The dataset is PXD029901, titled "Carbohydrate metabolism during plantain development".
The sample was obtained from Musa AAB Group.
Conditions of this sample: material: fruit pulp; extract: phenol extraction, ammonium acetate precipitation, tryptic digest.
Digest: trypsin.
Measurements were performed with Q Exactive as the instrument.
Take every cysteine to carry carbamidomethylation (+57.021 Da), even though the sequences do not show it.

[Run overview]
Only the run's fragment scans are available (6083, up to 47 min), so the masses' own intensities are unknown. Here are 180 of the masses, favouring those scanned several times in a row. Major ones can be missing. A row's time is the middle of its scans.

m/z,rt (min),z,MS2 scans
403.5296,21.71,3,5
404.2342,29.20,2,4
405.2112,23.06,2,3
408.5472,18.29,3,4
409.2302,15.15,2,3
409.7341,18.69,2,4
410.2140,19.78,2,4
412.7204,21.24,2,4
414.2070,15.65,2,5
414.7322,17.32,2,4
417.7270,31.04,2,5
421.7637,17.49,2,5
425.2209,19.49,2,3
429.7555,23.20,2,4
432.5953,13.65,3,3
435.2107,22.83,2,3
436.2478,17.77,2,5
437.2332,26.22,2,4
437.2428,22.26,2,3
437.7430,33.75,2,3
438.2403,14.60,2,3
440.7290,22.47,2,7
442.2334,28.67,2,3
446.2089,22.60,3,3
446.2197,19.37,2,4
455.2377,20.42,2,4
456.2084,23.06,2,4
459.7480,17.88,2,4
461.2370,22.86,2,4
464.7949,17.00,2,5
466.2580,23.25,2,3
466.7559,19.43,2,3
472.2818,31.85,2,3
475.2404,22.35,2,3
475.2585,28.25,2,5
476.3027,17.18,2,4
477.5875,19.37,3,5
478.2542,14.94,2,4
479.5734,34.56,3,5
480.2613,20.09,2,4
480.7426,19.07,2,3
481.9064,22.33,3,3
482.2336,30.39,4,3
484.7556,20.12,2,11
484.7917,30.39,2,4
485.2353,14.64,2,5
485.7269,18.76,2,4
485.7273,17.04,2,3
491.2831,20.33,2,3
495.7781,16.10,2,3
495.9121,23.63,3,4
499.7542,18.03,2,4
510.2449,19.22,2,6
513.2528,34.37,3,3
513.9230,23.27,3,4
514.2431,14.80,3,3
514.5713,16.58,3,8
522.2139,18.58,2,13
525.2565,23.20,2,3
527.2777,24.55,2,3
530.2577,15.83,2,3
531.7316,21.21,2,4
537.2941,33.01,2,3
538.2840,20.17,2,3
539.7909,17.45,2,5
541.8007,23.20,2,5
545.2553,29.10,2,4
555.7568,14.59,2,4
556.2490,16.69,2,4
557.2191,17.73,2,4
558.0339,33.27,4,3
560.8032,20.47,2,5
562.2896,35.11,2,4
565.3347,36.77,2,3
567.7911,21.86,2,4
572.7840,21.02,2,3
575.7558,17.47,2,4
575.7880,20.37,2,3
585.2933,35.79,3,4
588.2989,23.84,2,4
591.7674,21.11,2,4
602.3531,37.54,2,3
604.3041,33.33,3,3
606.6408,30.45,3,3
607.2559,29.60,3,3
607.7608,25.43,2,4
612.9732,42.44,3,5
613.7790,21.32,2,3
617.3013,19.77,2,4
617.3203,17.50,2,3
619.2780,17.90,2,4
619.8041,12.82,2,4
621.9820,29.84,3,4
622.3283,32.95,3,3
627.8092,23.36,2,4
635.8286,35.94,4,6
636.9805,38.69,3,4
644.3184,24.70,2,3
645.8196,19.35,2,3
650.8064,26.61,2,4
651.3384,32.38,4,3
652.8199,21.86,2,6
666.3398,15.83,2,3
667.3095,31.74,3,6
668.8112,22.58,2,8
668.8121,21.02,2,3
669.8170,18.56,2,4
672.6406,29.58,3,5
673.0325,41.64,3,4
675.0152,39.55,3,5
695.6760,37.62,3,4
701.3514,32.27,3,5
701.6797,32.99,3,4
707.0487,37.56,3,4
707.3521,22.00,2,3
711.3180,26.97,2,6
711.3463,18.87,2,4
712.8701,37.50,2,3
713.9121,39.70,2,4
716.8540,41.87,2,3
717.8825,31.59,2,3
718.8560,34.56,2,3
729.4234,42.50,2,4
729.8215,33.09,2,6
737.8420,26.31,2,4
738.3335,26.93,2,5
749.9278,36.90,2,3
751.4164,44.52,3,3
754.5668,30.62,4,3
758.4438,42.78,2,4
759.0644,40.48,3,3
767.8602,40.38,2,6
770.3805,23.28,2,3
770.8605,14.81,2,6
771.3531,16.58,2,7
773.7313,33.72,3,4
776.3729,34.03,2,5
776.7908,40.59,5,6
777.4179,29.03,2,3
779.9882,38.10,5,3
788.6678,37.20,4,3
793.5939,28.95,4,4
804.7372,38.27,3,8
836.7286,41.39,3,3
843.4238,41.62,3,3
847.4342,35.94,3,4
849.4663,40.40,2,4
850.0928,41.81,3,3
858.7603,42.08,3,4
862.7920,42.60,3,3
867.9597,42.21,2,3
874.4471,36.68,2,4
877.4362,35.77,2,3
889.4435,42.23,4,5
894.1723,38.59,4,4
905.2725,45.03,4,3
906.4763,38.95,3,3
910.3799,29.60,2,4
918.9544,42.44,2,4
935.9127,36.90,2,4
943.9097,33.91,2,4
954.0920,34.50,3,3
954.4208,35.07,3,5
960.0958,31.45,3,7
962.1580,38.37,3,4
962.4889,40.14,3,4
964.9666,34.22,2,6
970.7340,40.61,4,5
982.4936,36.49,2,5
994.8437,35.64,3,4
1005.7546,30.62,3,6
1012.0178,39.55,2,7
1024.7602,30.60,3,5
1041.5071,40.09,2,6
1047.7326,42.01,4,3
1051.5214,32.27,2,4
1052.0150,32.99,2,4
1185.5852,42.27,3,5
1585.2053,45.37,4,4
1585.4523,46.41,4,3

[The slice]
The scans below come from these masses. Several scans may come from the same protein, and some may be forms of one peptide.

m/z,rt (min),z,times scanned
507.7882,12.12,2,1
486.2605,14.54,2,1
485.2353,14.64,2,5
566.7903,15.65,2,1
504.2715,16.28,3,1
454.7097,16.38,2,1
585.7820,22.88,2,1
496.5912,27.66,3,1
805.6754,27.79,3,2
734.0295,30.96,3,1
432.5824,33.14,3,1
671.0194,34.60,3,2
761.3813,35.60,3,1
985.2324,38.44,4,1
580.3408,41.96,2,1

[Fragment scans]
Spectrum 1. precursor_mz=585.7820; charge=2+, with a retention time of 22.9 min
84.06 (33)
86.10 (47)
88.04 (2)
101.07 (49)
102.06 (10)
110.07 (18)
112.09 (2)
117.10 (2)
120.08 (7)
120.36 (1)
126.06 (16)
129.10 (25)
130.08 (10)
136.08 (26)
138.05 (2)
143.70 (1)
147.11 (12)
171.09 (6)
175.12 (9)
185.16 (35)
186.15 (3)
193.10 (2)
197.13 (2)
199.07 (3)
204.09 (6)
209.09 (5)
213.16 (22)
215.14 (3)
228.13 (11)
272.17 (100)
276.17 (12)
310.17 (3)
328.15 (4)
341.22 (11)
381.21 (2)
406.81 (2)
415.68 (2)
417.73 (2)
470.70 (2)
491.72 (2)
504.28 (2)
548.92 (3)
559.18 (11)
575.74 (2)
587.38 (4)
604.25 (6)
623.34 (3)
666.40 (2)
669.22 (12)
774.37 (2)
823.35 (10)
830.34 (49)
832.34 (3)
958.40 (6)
Candidate: IVQPEGCDPR
How sure: near certain
Source protein: Zinc finger family protein (MUK42_27654, A0A9E7JQ11, Musa troglodytarum)
Peaks accounted for: 86.10 = L/I immonium, 88.04 = D immonium, 101.07 = Q immonium, 102.06 = E immonium, 112.09 = R-NH3 immonium, 175.12 = y1, 185.16 = a2, 213.16 = b2, 228.13 = internal VQ, 272.17 = y2, 341.22 = b3, 415.68 = y7++, 470.70 = y8-H2O++, 559.18 = internal PEGCD, 604.25 = y5, 830.34 = y7, 958.40 = y8

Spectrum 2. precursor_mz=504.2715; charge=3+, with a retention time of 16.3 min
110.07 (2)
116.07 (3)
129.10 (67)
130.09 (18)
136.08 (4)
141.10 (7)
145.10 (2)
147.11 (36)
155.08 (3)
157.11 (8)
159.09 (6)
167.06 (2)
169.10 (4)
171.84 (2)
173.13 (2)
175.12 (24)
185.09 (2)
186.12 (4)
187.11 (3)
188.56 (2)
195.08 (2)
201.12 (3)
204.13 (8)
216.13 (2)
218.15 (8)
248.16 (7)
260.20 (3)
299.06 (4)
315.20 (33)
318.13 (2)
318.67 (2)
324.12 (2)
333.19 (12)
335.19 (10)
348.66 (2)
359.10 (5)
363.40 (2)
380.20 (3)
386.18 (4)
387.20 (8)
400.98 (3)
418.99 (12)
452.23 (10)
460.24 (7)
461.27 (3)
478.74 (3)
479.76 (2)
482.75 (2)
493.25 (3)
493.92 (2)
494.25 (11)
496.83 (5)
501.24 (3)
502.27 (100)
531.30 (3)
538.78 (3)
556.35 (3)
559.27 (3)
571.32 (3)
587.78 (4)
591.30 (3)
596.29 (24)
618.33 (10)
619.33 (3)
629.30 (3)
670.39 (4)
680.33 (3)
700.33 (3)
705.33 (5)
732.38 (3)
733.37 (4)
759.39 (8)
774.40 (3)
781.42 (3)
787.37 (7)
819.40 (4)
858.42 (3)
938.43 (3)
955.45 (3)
Candidate: KGEKLPAGTQNPDR
How sure: very likely
Source protein: (wild Malaysian banana) hypothetical protein (GSMUA_135110.1, A0A804IV62, Musa acuminata)
Peaks accounted for: 157.11 = y1-H2O, 169.10 = b2-NH3, 175.12 = y1, 186.12 = b2, 387.20 = y3, 501.24 = y4, 556.35 = b5, 629.30 = y5, 787.37 = y7, 858.42 = y8, 938.43 = y9-NH3, 955.45 = y9

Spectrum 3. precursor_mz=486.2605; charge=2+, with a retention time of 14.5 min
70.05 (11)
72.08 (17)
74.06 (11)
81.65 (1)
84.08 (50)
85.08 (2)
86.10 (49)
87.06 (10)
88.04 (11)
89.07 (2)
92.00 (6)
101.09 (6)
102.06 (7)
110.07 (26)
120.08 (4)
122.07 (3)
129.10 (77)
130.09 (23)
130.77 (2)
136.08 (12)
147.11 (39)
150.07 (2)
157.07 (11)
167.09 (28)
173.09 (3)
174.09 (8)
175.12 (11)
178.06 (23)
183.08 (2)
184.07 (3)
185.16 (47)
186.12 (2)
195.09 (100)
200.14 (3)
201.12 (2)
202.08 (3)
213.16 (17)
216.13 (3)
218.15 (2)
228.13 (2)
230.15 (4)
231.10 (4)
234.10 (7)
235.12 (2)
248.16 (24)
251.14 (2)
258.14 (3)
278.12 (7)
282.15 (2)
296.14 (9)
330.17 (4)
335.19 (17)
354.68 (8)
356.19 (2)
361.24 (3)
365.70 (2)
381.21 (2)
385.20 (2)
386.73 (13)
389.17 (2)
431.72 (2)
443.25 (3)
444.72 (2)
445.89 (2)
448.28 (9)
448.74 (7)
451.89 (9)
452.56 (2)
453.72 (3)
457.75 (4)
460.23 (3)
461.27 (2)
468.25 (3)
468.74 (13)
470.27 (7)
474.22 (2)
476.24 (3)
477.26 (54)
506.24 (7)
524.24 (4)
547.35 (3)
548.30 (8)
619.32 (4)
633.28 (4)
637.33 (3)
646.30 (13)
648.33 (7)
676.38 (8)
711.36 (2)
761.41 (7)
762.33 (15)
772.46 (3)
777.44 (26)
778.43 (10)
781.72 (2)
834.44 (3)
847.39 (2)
Candidate: GHTEVLSTK
How sure: near certain
Source protein: Ribosomal protein L19 (MUK42_06177, A0A9E7KFF0, Musa troglodytarum)
Peaks accounted for: 72.08 = V immonium, 74.06 = T immonium, 84.08 = K-NH3 immonium, 86.10 = L/I immonium, 102.06 = E immonium, 110.07 = H immonium, 129.10 = y1-H2O, 130.09 = y1-NH3, 147.11 = y1, 167.09 = a2, 195.09 = b2, 201.12 = internal LS, 213.16 = internal VL, 230.15 = y2-H2O, 231.10 = internal TE, 248.16 = y2, 278.12 = b3-H2O, 296.14 = b3, 330.17 = internal TEV, 335.19 = y3, 443.25 = internal TEVL, 448.28 = y4, 448.74 = y8-H2O++, 457.75 = y8++, 477.26 = precursor-H2O++, 506.24 = b5-H2O, 524.24 = b5, 547.35 = y5, 619.32 = b6-H2O, 637.33 = b6, 676.38 = y6, 777.44 = y7

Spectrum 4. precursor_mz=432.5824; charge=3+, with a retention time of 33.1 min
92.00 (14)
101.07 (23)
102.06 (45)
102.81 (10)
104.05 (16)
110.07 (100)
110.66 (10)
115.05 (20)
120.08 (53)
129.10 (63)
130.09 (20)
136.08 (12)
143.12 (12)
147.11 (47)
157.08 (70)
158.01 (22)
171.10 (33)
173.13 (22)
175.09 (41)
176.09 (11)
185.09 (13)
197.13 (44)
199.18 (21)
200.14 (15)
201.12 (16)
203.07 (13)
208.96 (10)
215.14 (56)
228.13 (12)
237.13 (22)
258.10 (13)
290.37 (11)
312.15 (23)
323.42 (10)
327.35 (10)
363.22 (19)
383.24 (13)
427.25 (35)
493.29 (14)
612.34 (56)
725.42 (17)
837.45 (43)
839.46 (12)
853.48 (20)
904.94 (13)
Candidate: ESLLGALTQHVK
How sure: very likely
Source protein: (wild Malaysian banana) hypothetical protein (GSMUA_322220.1, A0A804KXZ6, Musa acuminata)
Peaks accounted for: 101.07 = Q immonium, 102.06 = a1, 110.07 = H immonium, 130.09 = y1-NH3, 147.11 = y1, 312.15 = b3-H2O, 363.22 = y6++, 383.24 = y3, 427.25 = y8++, 493.29 = y4-H2O, 612.34 = y5, 725.42 = y6, 853.48 = y8

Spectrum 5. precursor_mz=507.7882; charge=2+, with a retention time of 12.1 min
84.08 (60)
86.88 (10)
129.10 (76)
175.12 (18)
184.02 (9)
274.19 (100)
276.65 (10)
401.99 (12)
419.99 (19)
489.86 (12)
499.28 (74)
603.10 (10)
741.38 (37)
Candidate: no confident match

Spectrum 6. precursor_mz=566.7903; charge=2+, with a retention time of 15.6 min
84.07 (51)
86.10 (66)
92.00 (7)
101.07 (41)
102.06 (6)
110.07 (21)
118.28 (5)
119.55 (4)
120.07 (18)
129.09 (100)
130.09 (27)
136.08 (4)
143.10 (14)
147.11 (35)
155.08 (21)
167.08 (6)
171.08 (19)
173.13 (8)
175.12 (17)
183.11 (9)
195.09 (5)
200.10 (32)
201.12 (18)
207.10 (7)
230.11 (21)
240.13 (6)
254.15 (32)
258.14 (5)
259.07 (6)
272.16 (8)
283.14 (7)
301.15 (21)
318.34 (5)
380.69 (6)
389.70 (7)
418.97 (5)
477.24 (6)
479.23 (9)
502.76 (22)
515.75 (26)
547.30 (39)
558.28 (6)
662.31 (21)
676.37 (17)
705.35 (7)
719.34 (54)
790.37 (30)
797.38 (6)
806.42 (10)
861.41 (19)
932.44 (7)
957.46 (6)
Candidate: ISAAAGGGAGGSTR
How sure: near certain
Source protein: (wild Malaysian banana) hypothetical protein (GSMUA_79140.1, A0A8D7FPB4, Musa acuminata)
Peaks accounted for: 86.10 = L/I immonium, 173.13 = a2, 175.12 = y1, 183.11 = b2-H2O, 200.10 = internal AAG, 201.12 = b2, 230.11 = internal SAA, 254.15 = b3-H2O, 272.16 = b3, 301.15 = internal SAAA, 477.24 = y5, 558.28 = precursor-NH3++, 662.31 = y8, 719.34 = y9, 790.37 = y10, 861.41 = y11, 932.44 = y12

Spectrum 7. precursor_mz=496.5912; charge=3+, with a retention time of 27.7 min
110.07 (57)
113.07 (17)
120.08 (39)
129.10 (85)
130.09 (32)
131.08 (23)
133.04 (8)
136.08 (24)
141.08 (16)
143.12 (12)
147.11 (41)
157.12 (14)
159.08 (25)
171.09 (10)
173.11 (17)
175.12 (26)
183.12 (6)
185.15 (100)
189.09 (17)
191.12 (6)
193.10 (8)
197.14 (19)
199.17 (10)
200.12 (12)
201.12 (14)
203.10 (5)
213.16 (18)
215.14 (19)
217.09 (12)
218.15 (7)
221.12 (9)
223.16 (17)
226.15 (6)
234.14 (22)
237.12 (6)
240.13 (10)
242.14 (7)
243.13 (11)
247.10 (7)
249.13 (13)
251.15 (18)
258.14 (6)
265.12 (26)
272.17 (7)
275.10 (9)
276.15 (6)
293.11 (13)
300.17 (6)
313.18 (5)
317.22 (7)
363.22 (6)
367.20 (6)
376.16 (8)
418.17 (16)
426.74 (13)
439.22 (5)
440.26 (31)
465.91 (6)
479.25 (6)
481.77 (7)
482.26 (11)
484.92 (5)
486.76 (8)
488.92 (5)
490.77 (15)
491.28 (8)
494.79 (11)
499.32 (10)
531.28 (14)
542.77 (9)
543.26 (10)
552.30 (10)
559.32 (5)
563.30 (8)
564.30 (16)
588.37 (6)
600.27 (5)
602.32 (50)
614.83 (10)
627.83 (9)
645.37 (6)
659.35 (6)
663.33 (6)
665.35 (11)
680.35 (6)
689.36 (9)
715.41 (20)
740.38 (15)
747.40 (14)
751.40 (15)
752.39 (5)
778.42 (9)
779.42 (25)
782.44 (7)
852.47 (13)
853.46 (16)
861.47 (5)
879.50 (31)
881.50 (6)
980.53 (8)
Candidate: GTTTFQHIALNER
How sure: near certain
Source protein: Soluble inorganic pyrophosphatase (GSMUA_277950.1, A0A804J8N7, Musa acuminata)
Peaks accounted for: 110.07 = H immonium, 120.08 = F immonium, 131.08 = a2, 175.12 = y1, 426.74 = y7++, 481.77 = y8-H2O++, 482.26 = y8-NH3++, 490.77 = y8++, 531.28 = y4, 564.30 = y9++, 602.32 = y5, 614.83 = y10++, 665.35 = y11++, 715.41 = y6, 852.47 = y7, 980.53 = y8

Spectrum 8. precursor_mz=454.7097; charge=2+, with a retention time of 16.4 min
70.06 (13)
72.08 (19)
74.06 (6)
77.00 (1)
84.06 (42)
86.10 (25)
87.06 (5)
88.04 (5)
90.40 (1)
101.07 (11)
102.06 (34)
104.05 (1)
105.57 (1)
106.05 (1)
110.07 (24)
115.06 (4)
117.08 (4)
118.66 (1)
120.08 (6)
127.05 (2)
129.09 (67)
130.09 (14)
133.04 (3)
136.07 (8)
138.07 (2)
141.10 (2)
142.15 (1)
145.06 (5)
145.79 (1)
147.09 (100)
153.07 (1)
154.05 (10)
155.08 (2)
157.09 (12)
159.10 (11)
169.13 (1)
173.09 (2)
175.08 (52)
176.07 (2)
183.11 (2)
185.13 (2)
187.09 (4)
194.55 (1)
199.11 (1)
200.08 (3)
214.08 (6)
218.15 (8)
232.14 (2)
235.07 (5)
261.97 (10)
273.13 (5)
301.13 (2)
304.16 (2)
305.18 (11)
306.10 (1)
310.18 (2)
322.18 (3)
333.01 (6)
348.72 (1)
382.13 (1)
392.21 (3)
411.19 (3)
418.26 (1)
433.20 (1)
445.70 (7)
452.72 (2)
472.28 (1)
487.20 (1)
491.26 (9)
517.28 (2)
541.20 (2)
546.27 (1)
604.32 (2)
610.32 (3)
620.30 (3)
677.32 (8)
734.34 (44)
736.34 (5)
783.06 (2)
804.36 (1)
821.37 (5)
Candidate: SSGGEWSAK
How sure: near certain
Source protein: (wild Malaysian banana) hypothetical protein (GSMUA_85370.1, A0A804KAC0, Musa acuminata)
Peaks accounted for: 102.06 = E immonium, 130.09 = y1-NH3, 214.08 = b3-H2O, 218.15 = y2, 305.18 = y3, 411.19 = y8++, 445.70 = precursor-H2O++, 491.26 = y4, 620.30 = y5, 677.32 = y6, 734.34 = y7

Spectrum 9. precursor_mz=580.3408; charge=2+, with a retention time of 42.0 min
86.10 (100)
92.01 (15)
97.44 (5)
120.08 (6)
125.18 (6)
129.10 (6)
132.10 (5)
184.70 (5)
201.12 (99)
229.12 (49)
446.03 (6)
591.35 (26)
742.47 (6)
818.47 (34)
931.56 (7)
Candidate: DLLGGLPFSLK
How sure: likely
Source protein: (wild Malaysian banana) hypothetical protein (GSMUA_79140.1, A0A8D7FPB4, Musa acuminata), if the peptide is right
Peaks accounted for: 86.10 = L/I immonium, 120.08 = F immonium, 129.10 = y1-H2O, 201.12 = a2, 229.12 = b2, 591.35 = y5, 818.47 = y8, 931.56 = y9

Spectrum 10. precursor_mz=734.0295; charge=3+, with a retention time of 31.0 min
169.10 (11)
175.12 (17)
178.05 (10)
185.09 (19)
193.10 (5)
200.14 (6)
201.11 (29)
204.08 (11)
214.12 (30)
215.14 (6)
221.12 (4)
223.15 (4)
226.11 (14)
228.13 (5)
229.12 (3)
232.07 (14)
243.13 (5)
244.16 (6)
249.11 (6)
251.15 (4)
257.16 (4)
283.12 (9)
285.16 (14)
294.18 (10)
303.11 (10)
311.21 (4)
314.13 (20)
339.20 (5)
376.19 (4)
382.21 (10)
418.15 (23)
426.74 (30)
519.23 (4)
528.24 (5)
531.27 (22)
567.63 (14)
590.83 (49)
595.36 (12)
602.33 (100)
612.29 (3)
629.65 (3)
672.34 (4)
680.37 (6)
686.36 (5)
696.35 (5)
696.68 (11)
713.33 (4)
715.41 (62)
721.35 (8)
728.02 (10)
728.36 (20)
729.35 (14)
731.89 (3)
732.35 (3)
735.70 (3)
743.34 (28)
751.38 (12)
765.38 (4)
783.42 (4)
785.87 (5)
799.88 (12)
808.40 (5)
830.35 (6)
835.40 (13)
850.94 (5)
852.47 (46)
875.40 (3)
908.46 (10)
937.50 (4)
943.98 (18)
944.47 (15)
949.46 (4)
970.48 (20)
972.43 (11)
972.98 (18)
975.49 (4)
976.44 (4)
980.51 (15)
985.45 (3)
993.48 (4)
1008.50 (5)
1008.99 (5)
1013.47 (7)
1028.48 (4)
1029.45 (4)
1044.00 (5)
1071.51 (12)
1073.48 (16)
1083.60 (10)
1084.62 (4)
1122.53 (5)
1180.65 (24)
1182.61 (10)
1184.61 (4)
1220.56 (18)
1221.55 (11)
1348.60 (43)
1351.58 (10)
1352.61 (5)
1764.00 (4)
Relative to scan 7, the neutral mass is about 712.31 Da heavier. Recurring here: that scan's y1, y5, y6, y7 and y7++.
Candidate: [+42.0106]-AAEADGRGTTTFQHIALNER
How sure: near certain
Source protein: Soluble inorganic pyrophosphatase (GSMUA_277950.1, A0A804J8N7, Musa acuminata)
Peaks accounted for: 175.12 = y1, 185.09 = b2, 200.14 = internal LN-CO, 223.15 = internal HI-CO, 228.13 = internal LN, 251.15 = internal HI, 314.13 = b3, 426.74 = y7++, 528.24 = b11-H2O++, 602.33 = y5, 629.65 = y17+++, 713.33 = b7, 715.41 = y6, 728.02 = precursor-H2O+++, 728.36 = precursor-NH3+++, 743.34 = b14++, 799.88 = b15++, 835.40 = b16++, 850.94 = y15++, 852.47 = y7, 908.46 = y16++, 943.98 = y17++, 972.43 = b10, 1008.50 = y18++, 1013.47 = b19++, 1044.00 = y19++, 1073.48 = b11, 1220.56 = b12, 1348.60 = b13

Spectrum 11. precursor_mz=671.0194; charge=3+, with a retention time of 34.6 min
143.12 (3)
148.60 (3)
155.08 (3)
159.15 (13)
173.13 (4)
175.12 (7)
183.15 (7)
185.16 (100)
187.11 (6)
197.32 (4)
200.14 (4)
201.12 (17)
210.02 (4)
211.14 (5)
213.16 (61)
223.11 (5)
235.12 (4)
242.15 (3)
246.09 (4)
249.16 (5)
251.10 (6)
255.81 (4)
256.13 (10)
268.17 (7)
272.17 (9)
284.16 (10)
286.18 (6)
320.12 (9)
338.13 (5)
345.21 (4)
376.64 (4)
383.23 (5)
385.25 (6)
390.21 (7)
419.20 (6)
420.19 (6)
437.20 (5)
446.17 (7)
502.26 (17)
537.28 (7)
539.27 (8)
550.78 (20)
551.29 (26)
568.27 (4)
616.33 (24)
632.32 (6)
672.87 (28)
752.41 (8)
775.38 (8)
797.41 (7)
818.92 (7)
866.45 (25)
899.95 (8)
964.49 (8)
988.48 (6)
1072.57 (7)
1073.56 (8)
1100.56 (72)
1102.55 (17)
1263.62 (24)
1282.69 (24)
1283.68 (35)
Candidate: VLYSSVVYPHNYGFIPR
How sure: near certain
Source protein: Soluble inorganic pyrophosphatase (GSMUA_277950.1, A0A804J8N7, Musa acuminata)
Peaks accounted for: 175.12 = y1, 183.15 = internal IP-CO, 185.16 = a2, 187.11 = internal SV, 211.14 = internal IP, 213.16 = b2, 223.11 = internal YS-CO, 235.12 = internal PH, 251.10 = internal YS, 268.17 = internal SVV-H2O, 272.17 = y2, 286.18 = internal SVV, 320.12 = internal YSS-H2O, 338.13 = internal YSS, 385.25 = y3, 437.20 = internal YSSV, 502.26 = y8++, 550.78 = y9++, 551.29 = y9++ 13C, 632.32 = y10++, 752.41 = y6, 866.45 = y7, 899.95 = y15++, 1100.56 = y9, 1263.62 = y10

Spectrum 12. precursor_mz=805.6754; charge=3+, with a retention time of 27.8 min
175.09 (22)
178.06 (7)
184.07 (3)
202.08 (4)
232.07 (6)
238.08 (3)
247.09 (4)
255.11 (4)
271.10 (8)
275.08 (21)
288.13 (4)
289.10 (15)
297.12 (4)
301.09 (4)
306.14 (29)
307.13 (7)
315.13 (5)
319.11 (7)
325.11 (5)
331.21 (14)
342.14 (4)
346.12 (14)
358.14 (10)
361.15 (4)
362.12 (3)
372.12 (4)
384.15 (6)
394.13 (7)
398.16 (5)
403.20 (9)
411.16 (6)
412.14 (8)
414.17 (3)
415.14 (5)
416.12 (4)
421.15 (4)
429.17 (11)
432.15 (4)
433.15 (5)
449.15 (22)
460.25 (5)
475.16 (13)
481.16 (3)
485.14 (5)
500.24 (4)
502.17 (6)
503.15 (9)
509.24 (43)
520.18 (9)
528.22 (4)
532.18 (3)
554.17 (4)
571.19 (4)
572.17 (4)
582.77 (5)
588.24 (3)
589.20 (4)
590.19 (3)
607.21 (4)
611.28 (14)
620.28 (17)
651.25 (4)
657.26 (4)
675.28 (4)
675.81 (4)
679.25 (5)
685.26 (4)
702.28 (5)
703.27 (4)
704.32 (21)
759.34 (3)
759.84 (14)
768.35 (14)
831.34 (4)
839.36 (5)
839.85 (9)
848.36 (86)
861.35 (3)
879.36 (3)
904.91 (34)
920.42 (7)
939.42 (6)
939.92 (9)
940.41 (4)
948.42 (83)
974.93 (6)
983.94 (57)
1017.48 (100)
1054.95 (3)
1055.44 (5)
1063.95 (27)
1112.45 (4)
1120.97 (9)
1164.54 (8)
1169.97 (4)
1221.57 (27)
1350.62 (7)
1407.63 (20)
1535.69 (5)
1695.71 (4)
Candidate: unassigned

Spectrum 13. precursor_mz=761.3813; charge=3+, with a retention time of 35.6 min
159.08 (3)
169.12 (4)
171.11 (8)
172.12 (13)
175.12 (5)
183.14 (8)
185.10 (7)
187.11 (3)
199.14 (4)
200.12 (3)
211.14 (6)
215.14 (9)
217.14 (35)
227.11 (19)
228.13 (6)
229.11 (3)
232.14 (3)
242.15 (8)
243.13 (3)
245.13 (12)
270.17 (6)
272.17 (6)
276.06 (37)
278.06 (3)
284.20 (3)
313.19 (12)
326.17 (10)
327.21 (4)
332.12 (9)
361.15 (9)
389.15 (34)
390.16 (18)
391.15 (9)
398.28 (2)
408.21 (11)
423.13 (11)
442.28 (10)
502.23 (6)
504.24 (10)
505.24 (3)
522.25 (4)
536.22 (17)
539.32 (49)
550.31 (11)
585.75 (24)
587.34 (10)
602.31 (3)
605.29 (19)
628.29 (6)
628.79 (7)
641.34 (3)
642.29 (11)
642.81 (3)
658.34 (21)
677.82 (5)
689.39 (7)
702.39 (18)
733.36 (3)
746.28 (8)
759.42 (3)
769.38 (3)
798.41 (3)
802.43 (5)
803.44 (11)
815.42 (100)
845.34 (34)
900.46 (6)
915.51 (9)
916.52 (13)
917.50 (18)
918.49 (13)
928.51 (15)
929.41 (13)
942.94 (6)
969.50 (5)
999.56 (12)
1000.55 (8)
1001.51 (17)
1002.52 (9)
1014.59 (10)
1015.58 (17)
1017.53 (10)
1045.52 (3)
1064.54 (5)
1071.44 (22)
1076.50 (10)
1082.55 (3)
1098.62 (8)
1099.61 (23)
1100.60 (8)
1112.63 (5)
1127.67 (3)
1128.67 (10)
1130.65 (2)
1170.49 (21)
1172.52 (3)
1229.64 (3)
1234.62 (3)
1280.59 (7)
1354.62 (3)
Candidate: SNHEYDVPEVIALPITGGNEK
How sure: very likely
Source protein: (wild Malaysian banana) hypothetical protein (GSMUA_322220.1, A0A804KXZ6, Musa acuminata)
Peaks accounted for: 284.20 = internal VIA, 326.17 = internal VPE, 408.21 = y8++, 504.24 = y5, 536.22 = b9++, 585.75 = b10++, 605.29 = y6, 642.29 = b11++, 677.82 = b12++, 746.28 = b6, 798.41 = y8-NH3, 815.42 = y8, 845.34 = b7, 928.51 = y9, 999.56 = y10, 1071.44 = b9, 1112.63 = y11, 1170.49 = b10, 1354.62 = b12

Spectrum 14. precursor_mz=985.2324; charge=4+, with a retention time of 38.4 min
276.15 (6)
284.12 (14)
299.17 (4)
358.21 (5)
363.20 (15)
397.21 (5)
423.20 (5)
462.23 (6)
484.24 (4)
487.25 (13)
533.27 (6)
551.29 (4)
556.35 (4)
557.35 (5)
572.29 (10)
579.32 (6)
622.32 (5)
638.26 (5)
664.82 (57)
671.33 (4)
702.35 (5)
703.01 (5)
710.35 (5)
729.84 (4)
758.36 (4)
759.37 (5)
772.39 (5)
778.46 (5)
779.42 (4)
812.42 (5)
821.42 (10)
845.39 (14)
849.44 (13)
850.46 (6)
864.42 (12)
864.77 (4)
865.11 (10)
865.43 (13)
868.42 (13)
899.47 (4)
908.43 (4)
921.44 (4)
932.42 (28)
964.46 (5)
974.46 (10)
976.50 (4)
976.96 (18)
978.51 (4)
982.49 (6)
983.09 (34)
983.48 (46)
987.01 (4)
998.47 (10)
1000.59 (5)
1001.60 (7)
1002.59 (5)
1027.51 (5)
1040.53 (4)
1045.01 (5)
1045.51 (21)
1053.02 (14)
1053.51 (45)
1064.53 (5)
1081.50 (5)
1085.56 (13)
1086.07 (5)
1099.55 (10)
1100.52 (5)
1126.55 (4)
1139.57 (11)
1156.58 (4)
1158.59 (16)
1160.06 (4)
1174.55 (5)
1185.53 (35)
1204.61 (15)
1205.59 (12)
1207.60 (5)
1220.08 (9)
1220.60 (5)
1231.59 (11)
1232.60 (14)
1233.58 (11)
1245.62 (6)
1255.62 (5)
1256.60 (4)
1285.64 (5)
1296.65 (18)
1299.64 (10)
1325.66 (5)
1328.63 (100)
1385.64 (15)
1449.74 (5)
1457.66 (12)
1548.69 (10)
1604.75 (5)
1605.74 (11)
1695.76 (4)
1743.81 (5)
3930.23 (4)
Candidate: unassigned

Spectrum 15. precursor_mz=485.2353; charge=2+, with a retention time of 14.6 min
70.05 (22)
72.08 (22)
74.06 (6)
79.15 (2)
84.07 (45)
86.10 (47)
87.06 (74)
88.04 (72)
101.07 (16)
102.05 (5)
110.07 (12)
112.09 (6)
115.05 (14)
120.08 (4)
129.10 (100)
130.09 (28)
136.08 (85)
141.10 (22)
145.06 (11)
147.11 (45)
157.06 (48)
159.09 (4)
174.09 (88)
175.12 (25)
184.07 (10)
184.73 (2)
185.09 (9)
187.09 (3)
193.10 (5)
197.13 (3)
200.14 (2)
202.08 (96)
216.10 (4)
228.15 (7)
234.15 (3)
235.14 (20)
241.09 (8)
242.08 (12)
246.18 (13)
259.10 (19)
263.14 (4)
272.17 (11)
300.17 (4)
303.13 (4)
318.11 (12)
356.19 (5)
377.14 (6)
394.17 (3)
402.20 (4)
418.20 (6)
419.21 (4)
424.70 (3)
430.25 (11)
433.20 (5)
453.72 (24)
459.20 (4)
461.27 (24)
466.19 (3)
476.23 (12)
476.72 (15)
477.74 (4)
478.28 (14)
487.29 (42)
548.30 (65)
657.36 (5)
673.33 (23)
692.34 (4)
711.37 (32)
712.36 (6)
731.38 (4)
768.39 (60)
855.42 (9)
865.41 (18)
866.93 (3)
Candidate: no reliable match

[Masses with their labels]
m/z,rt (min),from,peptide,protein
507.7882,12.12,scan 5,unassigned,-
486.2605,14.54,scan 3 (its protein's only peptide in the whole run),GHTEVLSTK,Ribosomal protein L19 (A0A9E7KFF0) (rests on one peptide)
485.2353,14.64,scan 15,unassigned,-
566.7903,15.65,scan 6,ISAAAGGGAGGSTR,(wild Malaysian banana) hypothetical protein (A0A8D7FPB4)
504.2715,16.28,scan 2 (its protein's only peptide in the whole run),KGEKLPAGTQNPDR,(wild Malaysian banana) hypothetical protein (A0A804IV62) (rests on one peptide)
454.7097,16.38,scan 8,SSGGEWSAK,(wild Malaysian banana) hypothetical protein (A0A804KAC0)
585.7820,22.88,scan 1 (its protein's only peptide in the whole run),IVQPEGCDPR,Zinc finger family protein (A0A9E7JQ11) (rests on one peptide)
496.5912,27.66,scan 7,GTTTFQHIALNER,Soluble inorganic pyrophosphatase (A0A804J8N7)
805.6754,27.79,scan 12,unassigned,-
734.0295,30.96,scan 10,[+42.0106]-AAEADGRGTTTFQHIALNER,Soluble inorganic pyrophosphatase (A0A804J8N7)
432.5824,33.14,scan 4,ESLLGALTQHVK,(wild Malaysian banana) hypothetical protein (A0A804KXZ6)
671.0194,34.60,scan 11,VLYSSVVYPHNYGFIPR,Soluble inorganic pyrophosphatase (A0A804J8N7)
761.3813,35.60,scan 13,SNHEYDVPEVIALPITGGNEK,(wild Malaysian banana) hypothetical protein (A0A804KXZ6)
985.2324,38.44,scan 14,unassigned,-
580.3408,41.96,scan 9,DLLGGLPFSLK (uncertain),"(wild Malaysian banana) hypothetical protein (A0A8D7FPB4), if the peptide is right"

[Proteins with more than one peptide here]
- Scans 4 and 13: 2 peptides of (wild Malaysian banana) hypothetical protein (GSMUA_322220.1, A0A804KXZ6, Musa acuminata). These scans cover residues 164-196 of its 208 residues.
- Scans 7, 10 and 11: 3 peptides of Soluble inorganic pyrophosphatase (GSMUA_277950.1, A0A804J8N7, Musa acuminata). These scans cover residues 5-24 and 80-96 of its 215 residues.